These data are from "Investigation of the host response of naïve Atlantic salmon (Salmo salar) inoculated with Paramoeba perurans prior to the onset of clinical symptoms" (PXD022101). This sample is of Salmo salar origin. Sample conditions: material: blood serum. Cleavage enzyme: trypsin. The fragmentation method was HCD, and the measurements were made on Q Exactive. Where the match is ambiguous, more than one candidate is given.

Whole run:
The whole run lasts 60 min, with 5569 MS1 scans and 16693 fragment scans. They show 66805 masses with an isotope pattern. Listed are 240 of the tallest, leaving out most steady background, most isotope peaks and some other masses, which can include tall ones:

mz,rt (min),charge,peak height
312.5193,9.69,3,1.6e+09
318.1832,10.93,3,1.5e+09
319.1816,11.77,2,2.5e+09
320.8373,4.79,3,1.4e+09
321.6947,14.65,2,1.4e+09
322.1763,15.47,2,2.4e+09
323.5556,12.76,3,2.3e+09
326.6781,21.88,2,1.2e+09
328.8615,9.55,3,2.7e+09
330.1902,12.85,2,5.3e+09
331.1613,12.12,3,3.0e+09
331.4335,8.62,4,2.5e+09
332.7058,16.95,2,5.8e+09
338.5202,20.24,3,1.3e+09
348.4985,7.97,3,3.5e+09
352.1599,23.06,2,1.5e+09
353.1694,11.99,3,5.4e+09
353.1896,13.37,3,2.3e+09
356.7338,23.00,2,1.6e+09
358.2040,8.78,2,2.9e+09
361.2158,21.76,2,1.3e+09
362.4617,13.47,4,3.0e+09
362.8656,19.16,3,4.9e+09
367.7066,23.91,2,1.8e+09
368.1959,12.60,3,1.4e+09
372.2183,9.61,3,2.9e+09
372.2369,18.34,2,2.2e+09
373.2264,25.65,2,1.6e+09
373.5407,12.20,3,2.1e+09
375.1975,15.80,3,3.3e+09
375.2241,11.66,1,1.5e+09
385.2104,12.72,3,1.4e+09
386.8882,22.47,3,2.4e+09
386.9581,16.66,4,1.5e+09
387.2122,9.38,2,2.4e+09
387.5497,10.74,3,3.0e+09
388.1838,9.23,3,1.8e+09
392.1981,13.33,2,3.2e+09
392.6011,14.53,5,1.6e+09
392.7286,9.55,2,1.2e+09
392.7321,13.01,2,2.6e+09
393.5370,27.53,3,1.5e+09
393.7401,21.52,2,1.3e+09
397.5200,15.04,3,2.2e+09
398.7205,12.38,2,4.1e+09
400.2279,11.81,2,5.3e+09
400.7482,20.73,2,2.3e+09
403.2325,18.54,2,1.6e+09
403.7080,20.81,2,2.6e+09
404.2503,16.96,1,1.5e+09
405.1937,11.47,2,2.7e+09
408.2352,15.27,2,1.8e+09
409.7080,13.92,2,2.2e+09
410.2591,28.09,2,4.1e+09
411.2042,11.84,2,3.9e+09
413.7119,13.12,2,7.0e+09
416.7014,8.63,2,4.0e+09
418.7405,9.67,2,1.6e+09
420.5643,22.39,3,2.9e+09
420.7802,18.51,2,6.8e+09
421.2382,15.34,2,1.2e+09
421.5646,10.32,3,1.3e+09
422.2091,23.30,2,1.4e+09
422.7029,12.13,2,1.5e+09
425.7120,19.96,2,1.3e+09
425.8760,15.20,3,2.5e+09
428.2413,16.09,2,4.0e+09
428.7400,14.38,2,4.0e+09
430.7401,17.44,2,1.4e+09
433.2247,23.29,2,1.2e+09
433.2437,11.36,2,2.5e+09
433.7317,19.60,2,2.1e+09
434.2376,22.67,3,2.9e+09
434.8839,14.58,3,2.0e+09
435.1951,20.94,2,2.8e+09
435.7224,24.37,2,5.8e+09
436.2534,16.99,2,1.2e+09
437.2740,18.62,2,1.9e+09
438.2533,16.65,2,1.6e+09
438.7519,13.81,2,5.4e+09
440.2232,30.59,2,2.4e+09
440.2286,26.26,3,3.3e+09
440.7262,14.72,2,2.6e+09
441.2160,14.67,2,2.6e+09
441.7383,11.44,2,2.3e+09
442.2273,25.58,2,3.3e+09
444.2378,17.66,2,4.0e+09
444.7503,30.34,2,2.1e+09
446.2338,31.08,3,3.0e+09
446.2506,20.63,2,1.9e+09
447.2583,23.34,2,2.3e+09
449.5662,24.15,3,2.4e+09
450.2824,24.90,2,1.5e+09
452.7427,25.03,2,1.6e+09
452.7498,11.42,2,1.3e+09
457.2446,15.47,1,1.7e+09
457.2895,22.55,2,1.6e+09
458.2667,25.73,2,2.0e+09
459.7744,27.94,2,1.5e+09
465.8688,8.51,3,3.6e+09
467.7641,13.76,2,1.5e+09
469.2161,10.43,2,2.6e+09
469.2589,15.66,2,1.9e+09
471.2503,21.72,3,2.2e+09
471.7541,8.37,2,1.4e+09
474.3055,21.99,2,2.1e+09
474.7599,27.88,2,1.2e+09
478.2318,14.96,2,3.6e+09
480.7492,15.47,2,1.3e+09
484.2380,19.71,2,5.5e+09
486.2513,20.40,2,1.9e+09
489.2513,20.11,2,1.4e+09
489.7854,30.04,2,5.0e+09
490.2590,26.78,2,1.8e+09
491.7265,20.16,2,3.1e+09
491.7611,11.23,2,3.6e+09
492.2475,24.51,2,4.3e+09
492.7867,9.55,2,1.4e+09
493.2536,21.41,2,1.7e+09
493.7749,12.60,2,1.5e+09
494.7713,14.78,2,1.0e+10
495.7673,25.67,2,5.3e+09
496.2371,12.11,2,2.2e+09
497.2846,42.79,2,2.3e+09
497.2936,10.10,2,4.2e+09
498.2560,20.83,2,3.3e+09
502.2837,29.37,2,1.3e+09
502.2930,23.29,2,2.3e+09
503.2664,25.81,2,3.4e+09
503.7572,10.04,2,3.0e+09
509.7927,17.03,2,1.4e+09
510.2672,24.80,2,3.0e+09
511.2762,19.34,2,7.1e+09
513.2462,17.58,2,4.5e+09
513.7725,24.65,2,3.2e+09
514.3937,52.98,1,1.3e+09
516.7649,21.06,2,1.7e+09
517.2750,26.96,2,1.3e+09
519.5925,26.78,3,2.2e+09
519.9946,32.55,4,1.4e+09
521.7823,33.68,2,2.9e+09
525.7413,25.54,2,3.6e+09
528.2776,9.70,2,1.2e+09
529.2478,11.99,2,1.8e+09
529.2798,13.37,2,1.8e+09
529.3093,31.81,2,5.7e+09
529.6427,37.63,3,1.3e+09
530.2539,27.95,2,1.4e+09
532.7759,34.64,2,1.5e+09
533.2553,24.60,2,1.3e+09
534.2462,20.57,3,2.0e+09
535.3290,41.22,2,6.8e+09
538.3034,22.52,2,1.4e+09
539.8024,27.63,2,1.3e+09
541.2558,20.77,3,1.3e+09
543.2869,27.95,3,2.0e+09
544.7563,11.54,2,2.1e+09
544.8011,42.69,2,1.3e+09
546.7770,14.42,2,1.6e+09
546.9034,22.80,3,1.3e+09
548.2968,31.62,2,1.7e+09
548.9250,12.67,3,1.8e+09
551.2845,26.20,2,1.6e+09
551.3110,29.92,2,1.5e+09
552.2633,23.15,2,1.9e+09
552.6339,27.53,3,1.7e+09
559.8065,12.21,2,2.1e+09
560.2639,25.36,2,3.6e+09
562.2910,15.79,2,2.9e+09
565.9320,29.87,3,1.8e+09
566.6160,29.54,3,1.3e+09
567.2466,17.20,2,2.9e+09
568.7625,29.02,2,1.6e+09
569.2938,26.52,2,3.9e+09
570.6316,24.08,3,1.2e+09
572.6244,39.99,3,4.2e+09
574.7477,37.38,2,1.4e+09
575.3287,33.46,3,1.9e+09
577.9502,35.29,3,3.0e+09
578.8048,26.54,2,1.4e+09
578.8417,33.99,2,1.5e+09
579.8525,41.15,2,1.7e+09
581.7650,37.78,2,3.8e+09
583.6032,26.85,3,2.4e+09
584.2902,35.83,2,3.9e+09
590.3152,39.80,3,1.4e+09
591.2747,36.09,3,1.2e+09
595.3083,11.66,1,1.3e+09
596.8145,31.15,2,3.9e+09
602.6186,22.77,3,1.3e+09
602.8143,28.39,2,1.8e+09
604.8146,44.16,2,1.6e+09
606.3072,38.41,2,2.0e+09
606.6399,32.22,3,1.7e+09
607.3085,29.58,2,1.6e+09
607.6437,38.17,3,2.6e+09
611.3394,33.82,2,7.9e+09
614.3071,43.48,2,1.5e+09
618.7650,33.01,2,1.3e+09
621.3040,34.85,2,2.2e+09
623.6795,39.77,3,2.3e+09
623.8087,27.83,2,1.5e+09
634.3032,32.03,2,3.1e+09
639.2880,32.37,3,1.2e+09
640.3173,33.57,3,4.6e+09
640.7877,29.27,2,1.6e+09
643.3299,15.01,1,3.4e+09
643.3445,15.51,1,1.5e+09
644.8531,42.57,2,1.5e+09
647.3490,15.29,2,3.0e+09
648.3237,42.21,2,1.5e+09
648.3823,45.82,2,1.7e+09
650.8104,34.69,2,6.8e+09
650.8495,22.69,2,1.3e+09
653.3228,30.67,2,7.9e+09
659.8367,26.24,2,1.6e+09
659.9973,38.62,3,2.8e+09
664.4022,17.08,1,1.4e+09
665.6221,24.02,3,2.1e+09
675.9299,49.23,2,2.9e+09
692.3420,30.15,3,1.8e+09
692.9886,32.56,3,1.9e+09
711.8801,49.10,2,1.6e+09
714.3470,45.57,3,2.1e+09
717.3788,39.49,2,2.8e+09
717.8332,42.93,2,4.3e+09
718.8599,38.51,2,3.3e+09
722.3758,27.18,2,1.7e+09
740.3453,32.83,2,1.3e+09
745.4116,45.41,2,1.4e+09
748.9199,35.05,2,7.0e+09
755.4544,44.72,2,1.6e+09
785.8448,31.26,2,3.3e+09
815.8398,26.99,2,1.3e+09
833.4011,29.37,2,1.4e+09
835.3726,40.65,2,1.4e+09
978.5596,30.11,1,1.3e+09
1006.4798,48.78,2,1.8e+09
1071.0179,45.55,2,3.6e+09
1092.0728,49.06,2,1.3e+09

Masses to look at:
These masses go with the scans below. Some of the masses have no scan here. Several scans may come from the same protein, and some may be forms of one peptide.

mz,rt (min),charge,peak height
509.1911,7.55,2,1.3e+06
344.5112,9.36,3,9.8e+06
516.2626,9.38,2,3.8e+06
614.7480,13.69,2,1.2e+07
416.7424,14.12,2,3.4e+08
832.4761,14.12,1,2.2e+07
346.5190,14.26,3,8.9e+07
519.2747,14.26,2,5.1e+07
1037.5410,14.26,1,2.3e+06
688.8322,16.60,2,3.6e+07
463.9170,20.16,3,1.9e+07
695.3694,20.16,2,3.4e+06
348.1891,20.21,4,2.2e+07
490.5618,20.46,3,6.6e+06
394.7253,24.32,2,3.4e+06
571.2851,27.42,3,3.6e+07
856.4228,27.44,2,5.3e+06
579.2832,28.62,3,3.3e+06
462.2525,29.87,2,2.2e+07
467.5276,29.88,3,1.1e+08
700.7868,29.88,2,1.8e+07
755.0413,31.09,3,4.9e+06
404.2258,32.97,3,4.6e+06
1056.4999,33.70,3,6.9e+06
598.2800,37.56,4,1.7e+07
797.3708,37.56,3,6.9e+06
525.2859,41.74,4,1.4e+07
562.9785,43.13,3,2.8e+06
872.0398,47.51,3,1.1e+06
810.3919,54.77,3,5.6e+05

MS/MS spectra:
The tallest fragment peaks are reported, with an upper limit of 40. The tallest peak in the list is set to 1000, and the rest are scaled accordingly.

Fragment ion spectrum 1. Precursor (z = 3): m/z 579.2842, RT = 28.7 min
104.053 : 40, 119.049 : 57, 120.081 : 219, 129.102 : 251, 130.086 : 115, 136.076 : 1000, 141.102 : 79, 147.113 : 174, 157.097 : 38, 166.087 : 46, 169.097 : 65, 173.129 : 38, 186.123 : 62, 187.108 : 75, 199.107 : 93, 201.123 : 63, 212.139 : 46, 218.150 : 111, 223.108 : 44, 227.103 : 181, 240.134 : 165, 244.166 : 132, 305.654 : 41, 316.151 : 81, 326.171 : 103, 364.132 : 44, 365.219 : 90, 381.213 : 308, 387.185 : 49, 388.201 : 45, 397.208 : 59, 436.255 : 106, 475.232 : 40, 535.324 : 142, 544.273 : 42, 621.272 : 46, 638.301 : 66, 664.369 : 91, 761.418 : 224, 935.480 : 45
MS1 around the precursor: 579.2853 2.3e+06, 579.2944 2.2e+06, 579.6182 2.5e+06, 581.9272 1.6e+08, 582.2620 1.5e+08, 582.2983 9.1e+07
Marked peaks: y1 = 147.113, y2 = 218.150, y3 = 365.219, y4 = 436.255, y5 = 535.324, y6 = 664.369, y7 = 761.418, y7++ = 381.213, y9 = 935.480, b3 = 388.201, b4 = 475.232, b5 = 638.301, y1-H2O = 129.102, y1-NH3 = 130.086, y2-NH3 = 201.123, b2-NH3 = 240.134, b2-H2O++ = 120.081, b5-NH3 = 621.272, internal PE-CO = 199.107, internal PE = 227.103, internal PEV = 326.171, internal PEVA = 397.208, internal PEVAF = 544.273, M immonium = 104.053, Y immonium = 136.076
Best hit: [Carbamidomethyl]-AKMSYYSSPEVAFAK
Estimated probability: 45%
Not ruled out: AK[Carbamidomethyl]MSYYSSPEVAFAK 30%; none of these 25%

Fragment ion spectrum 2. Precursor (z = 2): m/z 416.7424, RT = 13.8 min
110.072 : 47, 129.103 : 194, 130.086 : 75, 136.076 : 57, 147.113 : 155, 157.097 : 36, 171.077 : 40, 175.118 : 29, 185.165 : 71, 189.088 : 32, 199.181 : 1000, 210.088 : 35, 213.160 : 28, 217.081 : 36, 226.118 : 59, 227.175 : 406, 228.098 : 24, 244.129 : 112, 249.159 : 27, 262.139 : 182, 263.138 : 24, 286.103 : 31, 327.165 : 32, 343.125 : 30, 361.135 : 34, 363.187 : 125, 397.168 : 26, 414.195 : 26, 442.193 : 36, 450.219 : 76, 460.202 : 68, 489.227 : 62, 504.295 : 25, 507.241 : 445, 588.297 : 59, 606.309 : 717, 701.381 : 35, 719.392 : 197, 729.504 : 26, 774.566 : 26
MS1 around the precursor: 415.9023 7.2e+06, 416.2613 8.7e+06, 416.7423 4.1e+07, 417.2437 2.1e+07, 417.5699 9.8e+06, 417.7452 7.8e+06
Marked peaks: y1 = 147.113, y2 = 262.139, y3 = 363.187, y4 = 450.219, y5 = 507.241, y6 = 606.309, y7 = 719.392, b2 = 227.175, y1-H2O = 129.103, y1-NH3 = 130.086, y2-H2O = 244.129, y5-H2O = 489.227, y6-H2O = 588.297, y7-H2O = 701.381, a2 = 199.181, internal VG = 157.097, internal ST-H2O = 171.077, internal LV-CO = 185.165, internal ST = 189.088, internal LV = 213.160, internal TD = 217.081, internal GSTD = 361.135
Best hit: ILVGSTDK
Estimated probability: 99%

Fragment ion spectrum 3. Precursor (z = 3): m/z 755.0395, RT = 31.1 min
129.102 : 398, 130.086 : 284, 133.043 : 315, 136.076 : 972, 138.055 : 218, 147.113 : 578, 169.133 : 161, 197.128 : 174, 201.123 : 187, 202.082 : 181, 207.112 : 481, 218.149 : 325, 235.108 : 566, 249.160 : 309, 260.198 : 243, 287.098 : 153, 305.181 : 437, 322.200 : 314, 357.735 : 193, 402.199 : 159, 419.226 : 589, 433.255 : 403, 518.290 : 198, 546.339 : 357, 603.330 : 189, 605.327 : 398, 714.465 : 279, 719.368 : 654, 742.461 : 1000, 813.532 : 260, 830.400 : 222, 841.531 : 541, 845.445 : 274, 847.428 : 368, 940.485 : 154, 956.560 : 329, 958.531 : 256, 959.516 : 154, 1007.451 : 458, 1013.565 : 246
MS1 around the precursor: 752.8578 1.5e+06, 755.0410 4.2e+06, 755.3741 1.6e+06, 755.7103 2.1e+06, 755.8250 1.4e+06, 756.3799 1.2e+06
Marked peaks: y1 = 147.113, y2 = 218.149, y3 = 305.181, y4 = 419.226, y5 = 518.290, y6 = 605.327, y7 = 719.368, y8 = 847.428, y9 = 1007.451, b3 = 433.255, b4 = 546.339, b5++ = 322.200, b6 = 742.461, b7 = 841.531, b8 = 956.560, b9 = 1013.565, y1-H2O = 129.102, y1-NH3 = 130.086, y2-NH3 = 201.123, y4-NH3 = 402.199, y8-NH3 = 830.400, a2 = 249.160, a6 = 714.465, a7 = 813.532, internal PV-CO = 169.133, internal PV = 197.128, internal NS = 202.082, internal DGN = 287.098, C(cam) immonium = 133.043, Y immonium = 136.076
Best hit: YIRLPVVDGNEC[Carbamidomethyl]QNSVNSAK
Estimated probability: 99%

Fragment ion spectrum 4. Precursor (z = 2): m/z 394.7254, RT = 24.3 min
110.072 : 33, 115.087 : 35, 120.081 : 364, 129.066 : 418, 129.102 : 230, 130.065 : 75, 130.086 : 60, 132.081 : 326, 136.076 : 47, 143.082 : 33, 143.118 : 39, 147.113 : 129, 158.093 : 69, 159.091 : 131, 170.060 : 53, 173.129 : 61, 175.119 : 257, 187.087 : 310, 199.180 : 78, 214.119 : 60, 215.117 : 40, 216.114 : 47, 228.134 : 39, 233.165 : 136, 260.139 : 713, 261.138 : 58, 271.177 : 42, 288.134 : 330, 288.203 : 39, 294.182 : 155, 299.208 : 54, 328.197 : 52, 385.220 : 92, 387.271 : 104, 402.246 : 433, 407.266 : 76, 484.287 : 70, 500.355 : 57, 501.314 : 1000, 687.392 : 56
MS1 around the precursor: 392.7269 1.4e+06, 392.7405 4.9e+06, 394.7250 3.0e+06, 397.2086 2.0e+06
Marked peaks: y1 = 175.119, y2 = 288.203, y4 = 402.246, y5 = 501.314, y6 = 687.392, b2 = 288.134, y1-NH3 = 158.093, y2-NH3 = 271.177, y3-NH3 = 328.197, y4-NH3 = 385.220, y5-NH3 = 484.287, a2 = 260.139, internal VGG = 214.119, internal GGL = 228.134, W immonium = 159.091
Best hit: TWVGGLR
Estimated probability: 99%

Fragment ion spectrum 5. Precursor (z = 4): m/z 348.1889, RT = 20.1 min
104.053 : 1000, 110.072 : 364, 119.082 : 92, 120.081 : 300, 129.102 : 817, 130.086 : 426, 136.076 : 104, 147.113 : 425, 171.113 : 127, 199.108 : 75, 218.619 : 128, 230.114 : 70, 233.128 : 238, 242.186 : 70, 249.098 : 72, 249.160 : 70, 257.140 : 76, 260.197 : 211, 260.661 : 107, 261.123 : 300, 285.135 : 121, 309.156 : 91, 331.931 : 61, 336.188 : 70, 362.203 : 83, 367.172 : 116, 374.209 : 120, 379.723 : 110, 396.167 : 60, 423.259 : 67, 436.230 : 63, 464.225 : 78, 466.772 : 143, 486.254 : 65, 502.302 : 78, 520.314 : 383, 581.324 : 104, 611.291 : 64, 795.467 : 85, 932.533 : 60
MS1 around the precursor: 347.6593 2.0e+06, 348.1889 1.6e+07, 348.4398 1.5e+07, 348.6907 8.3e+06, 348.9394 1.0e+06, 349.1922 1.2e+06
Marked peaks: y1 = 147.113, y2 = 260.197, y3 = 423.259, y4 = 520.314, y4++ = 260.661, y6 = 795.467, y7 = 932.533, y7++ = 466.772, y9++ = 581.324, y1-H2O = 129.102, y1-NH3 = 130.086, y2-H2O = 242.186, y4-H2O = 502.302, internal PT-CO = 171.113, internal PT = 199.108, internal TQ = 230.114, internal PY-CO = 233.128, internal HF-CO = 257.140, internal PY = 261.123, internal HF = 285.135, internal TQH = 367.172, internal PYL = 374.209, internal PTQH = 464.225, internal PTQHF = 611.291, M immonium = 104.053, H immonium = 110.072, F immonium = 120.081, Y immonium = 136.076
Best hit: MPTQHFKPYLK
Estimated probability: 99%

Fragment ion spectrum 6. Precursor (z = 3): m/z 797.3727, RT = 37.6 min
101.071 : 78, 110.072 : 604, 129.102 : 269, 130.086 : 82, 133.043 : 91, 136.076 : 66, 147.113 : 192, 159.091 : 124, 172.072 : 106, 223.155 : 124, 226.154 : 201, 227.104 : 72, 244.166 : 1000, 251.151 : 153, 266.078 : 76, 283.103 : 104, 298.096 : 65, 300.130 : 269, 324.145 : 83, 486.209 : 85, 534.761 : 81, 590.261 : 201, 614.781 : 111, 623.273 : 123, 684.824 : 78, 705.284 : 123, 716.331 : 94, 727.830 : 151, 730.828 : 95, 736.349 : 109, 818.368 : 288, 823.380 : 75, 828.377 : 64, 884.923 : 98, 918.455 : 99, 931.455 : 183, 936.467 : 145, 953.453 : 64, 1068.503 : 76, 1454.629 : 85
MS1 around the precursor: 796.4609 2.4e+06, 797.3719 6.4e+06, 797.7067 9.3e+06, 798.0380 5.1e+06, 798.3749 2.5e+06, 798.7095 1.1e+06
Marked peaks: y1 = 147.113, y2 = 244.166, y5 = 590.261, y6 = 705.284, y7 = 818.368, y8 = 931.455, y9 = 1068.503, y9++ = 534.761, y10++ = 614.781, y12 = 1454.629, y12++ = 727.830, b2 = 172.072, b3 = 300.130, b4 = 486.209, b5 = 623.273, b6 = 736.349, b7 = 823.380, b8 = 936.467, y1-H2O = 129.102, y1-NH3 = 130.086, y2-H2O = 226.154, b3-NH3 = 283.103, b8-H2O = 918.455, internal HL-CO = 223.155, internal PE = 227.104, internal HL = 251.151, internal C[Carbamidomethyl]H = 298.096, internal WH = 324.145, Q immonium = 101.071, H immonium = 110.072, C(cam) immonium = 133.043, W immonium = 159.091
Best hit: NGQWHLSLPEC[Carbamidomethyl]HIIDC[Carbamidomethyl]GEPK
Estimated probability: 99%

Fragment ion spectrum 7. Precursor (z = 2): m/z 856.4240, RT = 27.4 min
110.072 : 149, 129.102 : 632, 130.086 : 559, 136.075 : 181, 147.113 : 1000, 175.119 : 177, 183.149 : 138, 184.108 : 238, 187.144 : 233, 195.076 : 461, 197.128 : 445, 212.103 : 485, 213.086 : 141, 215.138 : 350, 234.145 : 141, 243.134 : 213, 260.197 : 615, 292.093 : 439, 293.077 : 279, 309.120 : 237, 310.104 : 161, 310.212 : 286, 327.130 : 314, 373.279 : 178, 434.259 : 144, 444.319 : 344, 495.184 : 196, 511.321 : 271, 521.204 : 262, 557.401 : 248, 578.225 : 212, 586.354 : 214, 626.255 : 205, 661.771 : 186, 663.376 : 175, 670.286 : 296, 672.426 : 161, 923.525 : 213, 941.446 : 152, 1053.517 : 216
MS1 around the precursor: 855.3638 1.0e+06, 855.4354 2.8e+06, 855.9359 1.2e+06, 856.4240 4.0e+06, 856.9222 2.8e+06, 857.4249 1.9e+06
Marked peaks: y1 = 147.113, y2 = 260.197, y3 = 373.279, y4 = 444.319, y5 = 557.401, y6 = 672.426, y8 = 923.525, b2 = 212.103, b3 = 327.130, b6 = 626.255, b10++ = 578.225, b12++ = 670.286, y1-H2O = 129.102, y1-NH3 = 130.086, b2-NH3 = 195.076, b3-H2O = 309.120, b3-NH3 = 310.104, b5-NH3 = 495.184, b12-NH3++ = 661.771, a2 = 184.108, internal PD = 213.086, H immonium = 110.072, Y immonium = 136.075
Best hit: NPDNANYNHDIALIK
Estimated probability: 99%

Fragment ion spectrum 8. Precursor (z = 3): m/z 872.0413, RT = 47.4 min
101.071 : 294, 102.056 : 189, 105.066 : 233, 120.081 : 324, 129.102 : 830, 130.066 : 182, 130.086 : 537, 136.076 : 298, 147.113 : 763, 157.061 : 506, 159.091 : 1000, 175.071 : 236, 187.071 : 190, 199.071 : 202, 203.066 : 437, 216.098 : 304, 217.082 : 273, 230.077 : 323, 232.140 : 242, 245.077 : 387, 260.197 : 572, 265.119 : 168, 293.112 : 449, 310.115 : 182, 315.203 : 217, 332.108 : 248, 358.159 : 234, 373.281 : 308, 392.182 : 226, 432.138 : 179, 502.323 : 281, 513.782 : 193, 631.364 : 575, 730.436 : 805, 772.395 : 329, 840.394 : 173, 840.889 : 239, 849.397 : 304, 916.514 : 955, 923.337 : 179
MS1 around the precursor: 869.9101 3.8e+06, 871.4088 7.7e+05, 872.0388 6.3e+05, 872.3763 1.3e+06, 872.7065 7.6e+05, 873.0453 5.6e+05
Marked peaks: y1 = 147.113, y2 = 260.197, y3 = 373.281, y4 = 502.323, y5 = 631.364, y6 = 730.436, y7 = 916.514, b2 = 203.066, b4 = 432.138, y1-H2O = 129.102, y1-NH3 = 130.086, y8-H2O++ = 513.782, a2 = 175.071, internal ES-H2O = 199.071, internal SQ = 216.098, internal ES = 217.082, internal DN = 230.077, internal DE = 245.077, internal DES = 332.108, internal VEE = 358.159, Q immonium = 101.071, E immonium = 102.056, W immonium = 159.091
Best hit: SDNDESC[Carbamidomethyl]KSSEDESQWVEELLK
Estimated probability: 90%

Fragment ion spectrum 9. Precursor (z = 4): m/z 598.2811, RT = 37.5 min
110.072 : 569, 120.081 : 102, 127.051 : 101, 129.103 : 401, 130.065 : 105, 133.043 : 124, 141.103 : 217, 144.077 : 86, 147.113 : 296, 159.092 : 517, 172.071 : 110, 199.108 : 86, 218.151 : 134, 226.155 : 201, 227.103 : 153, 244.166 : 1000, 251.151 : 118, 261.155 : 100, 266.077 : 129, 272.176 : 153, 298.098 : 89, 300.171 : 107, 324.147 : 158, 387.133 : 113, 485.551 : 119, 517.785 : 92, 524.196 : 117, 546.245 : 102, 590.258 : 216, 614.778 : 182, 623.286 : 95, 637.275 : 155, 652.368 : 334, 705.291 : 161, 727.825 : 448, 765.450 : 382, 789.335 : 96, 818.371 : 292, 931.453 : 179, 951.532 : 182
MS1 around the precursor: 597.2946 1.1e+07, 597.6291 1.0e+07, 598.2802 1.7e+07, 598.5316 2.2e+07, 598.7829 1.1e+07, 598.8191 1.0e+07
The same neutral mass as scan 6, in a different charge state and at about the same time. Recurring here: that scan's y1, y2, y5, y6, y7, y8, y10++ and y12++.
Marked peaks: y1 = 147.113, y2 = 244.166, y5 = 590.258, y6 = 705.291, y7 = 818.371, y8 = 931.453, y10++ = 614.778, y12++ = 727.825, y12+++ = 485.551, b2 = 172.071, y1-H2O = 129.103, y2-H2O = 226.155, a2 = 144.077, internal PE-CO = 199.108, internal PE = 227.103, internal HL = 251.151, internal C[Carbamidomethyl]H = 298.098, internal WH = 324.147, internal PEC[Carbamidomethyl] = 387.133, internal PEC[Carbamidomethyl]H = 524.196, internal PEC[Carbamidomethyl]HI = 637.275, H immonium = 110.072, C(cam) immonium = 133.043, W immonium = 159.092
Best hit: NGQWHLSLPEC[Carbamidomethyl]HIIDC[Carbamidomethyl]GEPK
Estimated probability: 90%

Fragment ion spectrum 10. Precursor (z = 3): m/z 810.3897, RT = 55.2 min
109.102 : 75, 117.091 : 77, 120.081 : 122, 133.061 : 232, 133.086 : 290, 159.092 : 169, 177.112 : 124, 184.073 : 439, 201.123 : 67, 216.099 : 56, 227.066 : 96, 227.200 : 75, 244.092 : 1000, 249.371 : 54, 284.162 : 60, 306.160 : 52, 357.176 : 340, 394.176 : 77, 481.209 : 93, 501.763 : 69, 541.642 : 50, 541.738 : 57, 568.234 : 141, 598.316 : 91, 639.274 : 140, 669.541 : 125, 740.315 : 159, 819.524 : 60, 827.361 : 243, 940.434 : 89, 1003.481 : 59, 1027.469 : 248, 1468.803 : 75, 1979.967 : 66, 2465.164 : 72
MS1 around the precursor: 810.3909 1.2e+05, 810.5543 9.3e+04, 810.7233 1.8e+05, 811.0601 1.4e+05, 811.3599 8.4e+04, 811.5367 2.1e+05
Marked peaks: y3 = 394.176, y4 = 481.209, y5 = 568.234, y6 = 639.274, y7 = 740.315, y8 = 827.361, y9 = 940.434, y10 = 1027.469, b2 = 244.092, b3 = 357.176, b6 = 598.316, b2-NH3 = 227.066, a2 = 216.099, internal LS = 201.123, F immonium = 120.081, W immonium = 159.092
Best hit: DQILGAFWAGETLSLSTASSSC[Carbamidomethyl]K
Estimated probability: 99%

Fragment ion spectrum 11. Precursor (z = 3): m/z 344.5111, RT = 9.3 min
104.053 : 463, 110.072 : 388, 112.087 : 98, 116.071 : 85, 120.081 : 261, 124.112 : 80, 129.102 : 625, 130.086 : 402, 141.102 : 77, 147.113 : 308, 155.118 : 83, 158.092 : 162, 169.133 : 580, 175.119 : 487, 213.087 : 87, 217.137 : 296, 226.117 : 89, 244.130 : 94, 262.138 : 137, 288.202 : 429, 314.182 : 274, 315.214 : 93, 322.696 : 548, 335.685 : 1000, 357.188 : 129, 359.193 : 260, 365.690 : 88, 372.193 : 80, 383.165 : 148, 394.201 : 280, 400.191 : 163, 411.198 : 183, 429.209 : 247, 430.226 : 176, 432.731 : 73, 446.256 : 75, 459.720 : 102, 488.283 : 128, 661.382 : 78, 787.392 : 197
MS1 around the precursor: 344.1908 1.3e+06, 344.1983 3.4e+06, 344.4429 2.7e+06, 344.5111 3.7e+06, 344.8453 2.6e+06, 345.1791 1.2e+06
Marked peaks: y1 = 147.113, y2 = 262.138, y3 = 359.193, y4 = 430.226, y7++ = 365.690, y8 = 787.392, y8++ = 394.201, y9++ = 459.720, y1-H2O = 129.102, y1-NH3 = 130.086, y2-H2O = 244.130, a2 = 217.137, M immonium = 104.053
Best hit: IMGGDKAPDK
Estimated probability: 99%

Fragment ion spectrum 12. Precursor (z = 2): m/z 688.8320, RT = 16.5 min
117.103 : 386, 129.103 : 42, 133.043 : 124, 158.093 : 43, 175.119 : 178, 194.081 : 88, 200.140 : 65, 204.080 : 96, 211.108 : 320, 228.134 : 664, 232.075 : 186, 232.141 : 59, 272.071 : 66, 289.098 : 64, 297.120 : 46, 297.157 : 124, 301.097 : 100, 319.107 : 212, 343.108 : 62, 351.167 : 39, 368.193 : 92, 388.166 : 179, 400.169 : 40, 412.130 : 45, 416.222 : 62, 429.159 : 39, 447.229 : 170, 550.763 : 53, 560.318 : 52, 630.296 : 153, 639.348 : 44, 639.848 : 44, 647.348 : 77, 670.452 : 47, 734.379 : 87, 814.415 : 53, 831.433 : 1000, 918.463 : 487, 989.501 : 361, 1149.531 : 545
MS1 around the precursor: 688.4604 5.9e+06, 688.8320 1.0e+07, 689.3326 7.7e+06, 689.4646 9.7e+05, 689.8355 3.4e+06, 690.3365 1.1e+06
Marked peaks: y1 = 175.119, y2 = 232.141, y4 = 447.229, y5 = 560.318, y6 = 647.348, y7 = 734.379, y8 = 831.433, y8++ = 416.222, y9 = 918.463, y10 = 989.501, y11 = 1149.531, b2 = 228.134, b3 = 388.166, y1-NH3 = 158.093, y12-H2O++ = 630.296, b2-NH3 = 211.108, a2 = 200.140, internal C[Carbamidomethyl]A-CO = 204.080, internal C[Carbamidomethyl]A = 232.075, internal QC[Carbamidomethyl] = 289.098, internal C[Carbamidomethyl]AS-H2O = 301.097, internal C[Carbamidomethyl]AS = 319.107, C(cam) immonium = 133.043
Best hit: VQC[Carbamidomethyl]ASPSSITNGR
Estimated probability: 99%

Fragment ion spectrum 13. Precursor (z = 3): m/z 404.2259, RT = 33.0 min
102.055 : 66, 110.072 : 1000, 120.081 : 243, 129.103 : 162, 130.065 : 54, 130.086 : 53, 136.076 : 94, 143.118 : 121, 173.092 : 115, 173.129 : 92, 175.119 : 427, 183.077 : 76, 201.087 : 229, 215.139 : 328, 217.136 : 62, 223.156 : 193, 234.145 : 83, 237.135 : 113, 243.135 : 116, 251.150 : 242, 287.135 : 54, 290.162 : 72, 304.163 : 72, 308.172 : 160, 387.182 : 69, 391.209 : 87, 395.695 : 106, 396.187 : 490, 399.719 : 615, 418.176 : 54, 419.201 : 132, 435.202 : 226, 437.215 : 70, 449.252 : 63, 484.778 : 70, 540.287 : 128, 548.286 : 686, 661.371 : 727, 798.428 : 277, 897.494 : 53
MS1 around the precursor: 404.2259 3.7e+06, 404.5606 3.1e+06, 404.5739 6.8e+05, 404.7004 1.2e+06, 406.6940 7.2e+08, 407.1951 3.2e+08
Marked peaks: y1 = 175.119, y2 = 304.163, y3 = 435.202, y4 = 548.286, y5 = 661.371, y6 = 798.428, y6++ = 399.719, y7 = 897.494, y7++ = 449.252, b2 = 243.135, y2-NH3 = 287.135, y3-NH3 = 418.176, y6-NH3++ = 391.209, y9-H2O++ = 540.287, a2 = 215.139, internal EA-CO = 173.092, internal EA-H2O = 183.077, internal EA = 201.087, internal HL-CO = 223.156, internal VH = 237.135, internal HL = 251.150, internal AVH = 308.172, internal EAVH = 437.215, E immonium = 102.055, H immonium = 110.072
Best hit: IEAVHLLMER
Estimated probability: 99%

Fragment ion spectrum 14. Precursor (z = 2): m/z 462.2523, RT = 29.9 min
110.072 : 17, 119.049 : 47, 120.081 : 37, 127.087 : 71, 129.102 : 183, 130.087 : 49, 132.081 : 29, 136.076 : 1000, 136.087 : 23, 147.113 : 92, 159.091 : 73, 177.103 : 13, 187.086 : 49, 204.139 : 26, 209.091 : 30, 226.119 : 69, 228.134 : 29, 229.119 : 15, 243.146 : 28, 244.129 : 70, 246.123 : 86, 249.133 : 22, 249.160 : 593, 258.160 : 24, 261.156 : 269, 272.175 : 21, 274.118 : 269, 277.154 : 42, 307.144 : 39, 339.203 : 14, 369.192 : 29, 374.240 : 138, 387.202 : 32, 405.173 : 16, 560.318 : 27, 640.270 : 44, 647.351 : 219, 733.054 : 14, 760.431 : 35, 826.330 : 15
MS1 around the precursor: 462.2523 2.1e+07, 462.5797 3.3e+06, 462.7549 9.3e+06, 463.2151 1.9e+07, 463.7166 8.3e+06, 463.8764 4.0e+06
Marked peaks: y1 = 147.113, y2 = 261.156, y3 = 374.240, y4 = 560.318, y5 = 647.351, y6 = 760.431, b2 = 277.154, y1-H2O = 129.102, y1-NH3 = 130.087, y2-H2O = 243.146, y2-NH3 = 244.129, a2 = 249.160, internal IN = 228.134, internal SW-CO = 246.123, internal SW = 274.118, internal ISW-H2O = 369.192, internal ISW = 387.202, Y immonium = 136.076, W immonium = 159.091
Best hit: YISWINK
Estimated probability: 99%

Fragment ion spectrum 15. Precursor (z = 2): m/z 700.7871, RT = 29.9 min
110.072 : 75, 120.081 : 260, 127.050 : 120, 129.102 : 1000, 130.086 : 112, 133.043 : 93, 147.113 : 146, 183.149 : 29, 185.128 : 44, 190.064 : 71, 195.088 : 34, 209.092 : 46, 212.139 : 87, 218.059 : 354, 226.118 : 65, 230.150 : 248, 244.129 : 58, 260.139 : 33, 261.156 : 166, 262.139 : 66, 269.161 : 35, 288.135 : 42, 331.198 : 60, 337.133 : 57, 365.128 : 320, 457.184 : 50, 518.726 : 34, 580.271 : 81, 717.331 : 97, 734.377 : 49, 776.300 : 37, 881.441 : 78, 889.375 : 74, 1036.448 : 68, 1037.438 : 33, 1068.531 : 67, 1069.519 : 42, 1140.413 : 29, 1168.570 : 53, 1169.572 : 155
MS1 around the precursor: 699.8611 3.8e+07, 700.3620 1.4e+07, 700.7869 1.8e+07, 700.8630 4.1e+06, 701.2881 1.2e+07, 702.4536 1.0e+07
Marked peaks: y1 = 147.113, y2 = 261.156, y5 = 580.271, y6 = 717.331, y8 = 889.375, y9 = 1036.448, y9++ = 518.726, b2 = 218.059, b3 = 365.128, b10 = 1140.413, y1-H2O = 129.102, y1-NH3 = 130.086, y2-NH3 = 244.129, a1 = 133.043, a2 = 190.064, a3 = 337.133, internal HG = 195.088, internal FGDH = 457.184, H immonium = 110.072, F immonium = 120.081
Best hit: C[Carbamidomethyl]GFFGDHGFDNK
Estimated probability: 99%

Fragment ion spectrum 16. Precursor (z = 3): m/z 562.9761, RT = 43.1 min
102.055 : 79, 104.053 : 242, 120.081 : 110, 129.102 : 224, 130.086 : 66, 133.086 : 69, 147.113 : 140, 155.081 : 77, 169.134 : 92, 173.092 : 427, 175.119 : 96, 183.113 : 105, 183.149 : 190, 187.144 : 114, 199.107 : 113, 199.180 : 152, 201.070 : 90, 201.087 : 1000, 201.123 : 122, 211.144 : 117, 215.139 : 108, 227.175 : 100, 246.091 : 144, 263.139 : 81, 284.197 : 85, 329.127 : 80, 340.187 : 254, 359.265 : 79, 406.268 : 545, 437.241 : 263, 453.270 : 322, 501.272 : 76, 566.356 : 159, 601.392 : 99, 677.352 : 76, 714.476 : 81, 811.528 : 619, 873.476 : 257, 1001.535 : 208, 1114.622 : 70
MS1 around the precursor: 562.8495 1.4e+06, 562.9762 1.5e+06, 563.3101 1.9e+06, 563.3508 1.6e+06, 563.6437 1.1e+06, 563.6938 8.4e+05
Marked peaks: y1 = 175.119, y4 = 677.352, y6 = 873.476, y6++ = 437.241, y8 = 1001.535, y8++ = 501.272, y9 = 1114.622, b2 = 246.091, b3-H2O = 329.127, internal LLG = 284.197, M immonium = 104.053
Best hit: MNTILLGAPVK[Carbamidomethyl]MWR
Estimated probability: 35%
Not ruled out: none of these 65%

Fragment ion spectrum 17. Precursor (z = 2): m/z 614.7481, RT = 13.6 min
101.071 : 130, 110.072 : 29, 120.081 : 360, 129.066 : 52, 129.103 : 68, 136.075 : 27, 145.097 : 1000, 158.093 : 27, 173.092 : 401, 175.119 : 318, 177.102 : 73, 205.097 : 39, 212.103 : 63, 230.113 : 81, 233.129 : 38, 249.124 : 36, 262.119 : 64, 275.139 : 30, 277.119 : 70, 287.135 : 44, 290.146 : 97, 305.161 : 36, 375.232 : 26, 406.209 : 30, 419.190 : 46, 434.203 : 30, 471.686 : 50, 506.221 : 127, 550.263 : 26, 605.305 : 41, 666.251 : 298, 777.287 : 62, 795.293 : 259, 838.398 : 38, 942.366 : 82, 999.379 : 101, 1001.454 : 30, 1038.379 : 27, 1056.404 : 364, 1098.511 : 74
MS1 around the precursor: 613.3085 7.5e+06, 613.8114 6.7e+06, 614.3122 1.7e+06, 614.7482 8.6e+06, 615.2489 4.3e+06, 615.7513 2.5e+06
Marked peaks: y1 = 175.119, y2 = 290.146, y3 = 419.190, y4 = 506.221, y5 = 666.251, y6 = 795.293, y7 = 942.366, y7++ = 471.686, y8 = 999.379, y9 = 1056.404, b2 = 173.092, b3 = 230.113, b4 = 287.135, b5 = 434.203, y1-NH3 = 158.093, y6-H2O = 777.287, b3-H2O = 212.103, a2 = 145.097, a5 = 406.209, internal AG-CO = 101.071, internal AG = 129.066, internal GF-CO = 177.102, internal GF = 205.097, internal FE-CO = 249.124, internal GGF = 262.119, internal FE = 277.119, F immonium = 120.081
Best hit: TAGGFEC[Carbamidomethyl]SEDR
Estimated probability: 99%

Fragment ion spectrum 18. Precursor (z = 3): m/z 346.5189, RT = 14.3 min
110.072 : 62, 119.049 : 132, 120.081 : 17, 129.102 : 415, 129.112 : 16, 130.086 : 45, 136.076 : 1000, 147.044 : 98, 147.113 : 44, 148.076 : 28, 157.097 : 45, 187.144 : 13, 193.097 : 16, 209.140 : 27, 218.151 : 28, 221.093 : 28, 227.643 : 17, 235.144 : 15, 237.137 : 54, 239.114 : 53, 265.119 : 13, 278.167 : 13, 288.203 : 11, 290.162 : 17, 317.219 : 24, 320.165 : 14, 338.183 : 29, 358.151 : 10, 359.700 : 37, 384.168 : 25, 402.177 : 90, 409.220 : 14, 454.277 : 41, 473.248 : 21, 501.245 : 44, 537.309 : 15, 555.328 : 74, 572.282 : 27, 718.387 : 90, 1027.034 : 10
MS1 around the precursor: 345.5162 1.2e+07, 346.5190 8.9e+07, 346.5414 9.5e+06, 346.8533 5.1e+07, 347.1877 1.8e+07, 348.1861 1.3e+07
Marked peaks: y1 = 147.113, y2 = 218.151, y3 = 317.219, y4 = 454.277, y4++ = 227.643, y5 = 555.328, y5++ = 278.167, y6 = 718.387, y6++ = 359.700, b2 = 221.093, b3 = 320.165, y1-H2O = 129.102, y1-NH3 = 130.086, y5-H2O = 537.309, a2 = 193.097, internal GV = 157.097, internal HV-CO = 209.140, internal HV = 237.137, internal TH = 239.114, internal YT = 265.119, internal THV = 338.183, internal YTH-H2O = 384.168, internal YTH = 402.177, internal THVA = 409.220, internal VYTH = 501.245, H immonium = 110.072, Y immonium = 136.076
Best hit: YGVYTHVAK
Estimated probability: 99%

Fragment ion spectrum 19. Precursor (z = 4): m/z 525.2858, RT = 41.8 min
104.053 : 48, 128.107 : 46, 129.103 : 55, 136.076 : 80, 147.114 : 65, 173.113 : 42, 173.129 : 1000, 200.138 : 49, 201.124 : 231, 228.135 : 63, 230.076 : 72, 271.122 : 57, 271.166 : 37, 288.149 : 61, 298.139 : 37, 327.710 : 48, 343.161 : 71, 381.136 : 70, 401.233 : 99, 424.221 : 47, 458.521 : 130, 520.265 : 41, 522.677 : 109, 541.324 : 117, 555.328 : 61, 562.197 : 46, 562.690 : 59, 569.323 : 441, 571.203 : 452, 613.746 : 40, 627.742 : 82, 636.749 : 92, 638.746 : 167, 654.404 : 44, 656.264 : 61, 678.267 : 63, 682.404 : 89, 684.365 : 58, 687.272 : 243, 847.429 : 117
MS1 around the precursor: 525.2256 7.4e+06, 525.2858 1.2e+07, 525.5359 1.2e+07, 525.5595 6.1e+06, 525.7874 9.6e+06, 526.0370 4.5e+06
Marked peaks: none
Best hit: none found

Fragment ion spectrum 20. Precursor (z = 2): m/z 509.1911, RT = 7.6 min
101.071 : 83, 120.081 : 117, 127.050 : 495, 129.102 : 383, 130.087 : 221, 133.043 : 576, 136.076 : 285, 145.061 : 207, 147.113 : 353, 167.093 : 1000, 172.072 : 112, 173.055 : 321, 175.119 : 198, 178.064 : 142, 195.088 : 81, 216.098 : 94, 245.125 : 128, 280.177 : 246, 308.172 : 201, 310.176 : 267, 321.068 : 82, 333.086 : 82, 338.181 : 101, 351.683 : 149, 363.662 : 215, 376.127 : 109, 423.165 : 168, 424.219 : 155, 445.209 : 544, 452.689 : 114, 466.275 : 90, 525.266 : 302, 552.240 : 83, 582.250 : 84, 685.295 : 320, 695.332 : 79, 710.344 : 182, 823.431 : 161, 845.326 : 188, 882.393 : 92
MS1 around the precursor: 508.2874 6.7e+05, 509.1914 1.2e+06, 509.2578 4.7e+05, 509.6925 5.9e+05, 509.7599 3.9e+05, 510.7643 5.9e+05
Marked peaks: y1 = 147.113, y2 = 310.176, y3 = 424.219, y4 = 525.266, y5 = 685.295, y6 = 845.326, y6++ = 423.165, b2 = 173.055, b3 = 333.086, y1-H2O = 129.102, y1-NH3 = 130.087, a2 = 145.061, internal C[Carbamidomethyl]TN = 376.127, C(cam) immonium = 133.043, Y immonium = 136.076
Best hit: GDC[Carbamidomethyl]C[Carbamidomethyl]TNYK
Estimated probability: 99%

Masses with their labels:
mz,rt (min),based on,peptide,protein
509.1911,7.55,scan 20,GDC[Carbamidomethyl]C[Carbamidomethyl]TNYK,Ectonucleotide pyrophosphatase/phosphodiesterase family member 2 isoform X1 (A0A1S3M2P8)
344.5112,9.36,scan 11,IMGGDKAPDK,c1r
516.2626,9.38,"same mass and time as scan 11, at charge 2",IMGGDKAPDK,c1r
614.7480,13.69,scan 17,TAGGFEC[Carbamidomethyl]SEDR,Ectonucleotide pyrophosphatase/phosphodiesterase family member 2 isoform X1 (A0A1S3M2P8)
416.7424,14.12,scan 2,ILVGSTDK,Protein LEG1 homolog (A0A1S3S853)
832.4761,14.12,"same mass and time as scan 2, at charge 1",ILVGSTDK,Protein LEG1 homolog (A0A1S3S853)
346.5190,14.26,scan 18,YGVYTHVAK,c1r
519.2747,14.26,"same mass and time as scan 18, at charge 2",YGVYTHVAK,c1r
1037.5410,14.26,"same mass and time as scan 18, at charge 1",YGVYTHVAK,c1r
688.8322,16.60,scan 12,VQC[Carbamidomethyl]ASPSSITNGR,c1r
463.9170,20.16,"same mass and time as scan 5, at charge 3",MPTQHFKPYLK,Ectonucleotide pyrophosphatase/phosphodiesterase family member 2 isoform X1 (A0A1S3M2P8)
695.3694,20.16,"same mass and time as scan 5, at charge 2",MPTQHFKPYLK,Ectonucleotide pyrophosphatase/phosphodiesterase family member 2 isoform X1 (A0A1S3M2P8)
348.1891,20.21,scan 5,MPTQHFKPYLK,Ectonucleotide pyrophosphatase/phosphodiesterase family member 2 isoform X1 (A0A1S3M2P8)
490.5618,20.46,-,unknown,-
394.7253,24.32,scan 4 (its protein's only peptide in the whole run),TWVGGLR,Titin homolog (A0A1S3PQA1) (rests on one peptide)
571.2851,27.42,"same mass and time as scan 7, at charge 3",NPDNANYNHDIALIK,c1r
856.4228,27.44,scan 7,NPDNANYNHDIALIK,c1r
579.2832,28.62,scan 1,[Carbamidomethyl]-AKMSYYSSPEVAFAK (only a guess),"Protein LEG1 homolog (A0A1S3S853), if the peptide is right"
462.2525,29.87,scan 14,YISWINK,c1r
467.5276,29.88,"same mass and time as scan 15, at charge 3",C[Carbamidomethyl]GFFGDHGFDNK,Ectonucleotide pyrophosphatase/phosphodiesterase family member 2 isoform X1 (A0A1S3M2P8)
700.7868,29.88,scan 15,C[Carbamidomethyl]GFFGDHGFDNK,Ectonucleotide pyrophosphatase/phosphodiesterase family member 2 isoform X1 (A0A1S3M2P8)
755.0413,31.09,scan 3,YIRLPVVDGNEC[Carbamidomethyl]QNSVNSAK,c1r
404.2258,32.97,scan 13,IEAVHLLMER,Ectonucleotide pyrophosphatase/phosphodiesterase family member 2 isoform X1 (A0A1S3M2P8)
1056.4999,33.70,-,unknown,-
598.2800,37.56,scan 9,NGQWHLSLPEC[Carbamidomethyl]HIIDC[Carbamidomethyl]GEPK,c1r
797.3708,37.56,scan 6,NGQWHLSLPEC[Carbamidomethyl]HIIDC[Carbamidomethyl]GEPK,c1r
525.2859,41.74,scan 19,unknown,-
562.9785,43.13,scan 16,MNTILLGAPVK[Carbamidomethyl]MWR (only a guess),"Protein LEG1 homolog (A0A1S3S853), if the peptide is right"
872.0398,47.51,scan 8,SDNDESC[Carbamidomethyl]KSSEDESQWVEELLK,Ectonucleotide pyrophosphatase/phosphodiesterase family member 2 isoform X1 (A0A1S3M2P8)
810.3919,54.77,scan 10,DQILGAFWAGETLSLSTASSSC[Carbamidomethyl]K,Protein LEG1 homolog (A0A1S3S853)

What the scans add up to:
- Scans 2 and 10: 2 peptides of Protein LEG1 homolog (LOC106607754, A0A1S3S853). These scans cover residues 64-71 and 205-227 of its 363 residues. Scans 1 and 16 may belong here too.
- Scans 3, 6, 7, 9, 11, 12, 14 and 18: 7 peptides of complement subcomponent C1r (c1r, A0ABM3DC40). These scans cover residues 308-320, 361-380, 457-466, 541-555, 603-622 and 686-701 of its 707 residues.
- Scans 5, 8, 13, 15, 17 and 20: 6 peptides of Ectonucleotide pyrophosphatase/phosphodiesterase family member 2 isoform X1 (LOC100380685, A0A1S3M2P8). These scans cover residues 93-103, 124-131, 412-422, 437-446, 464-475 and 809-830 of its 872 residues.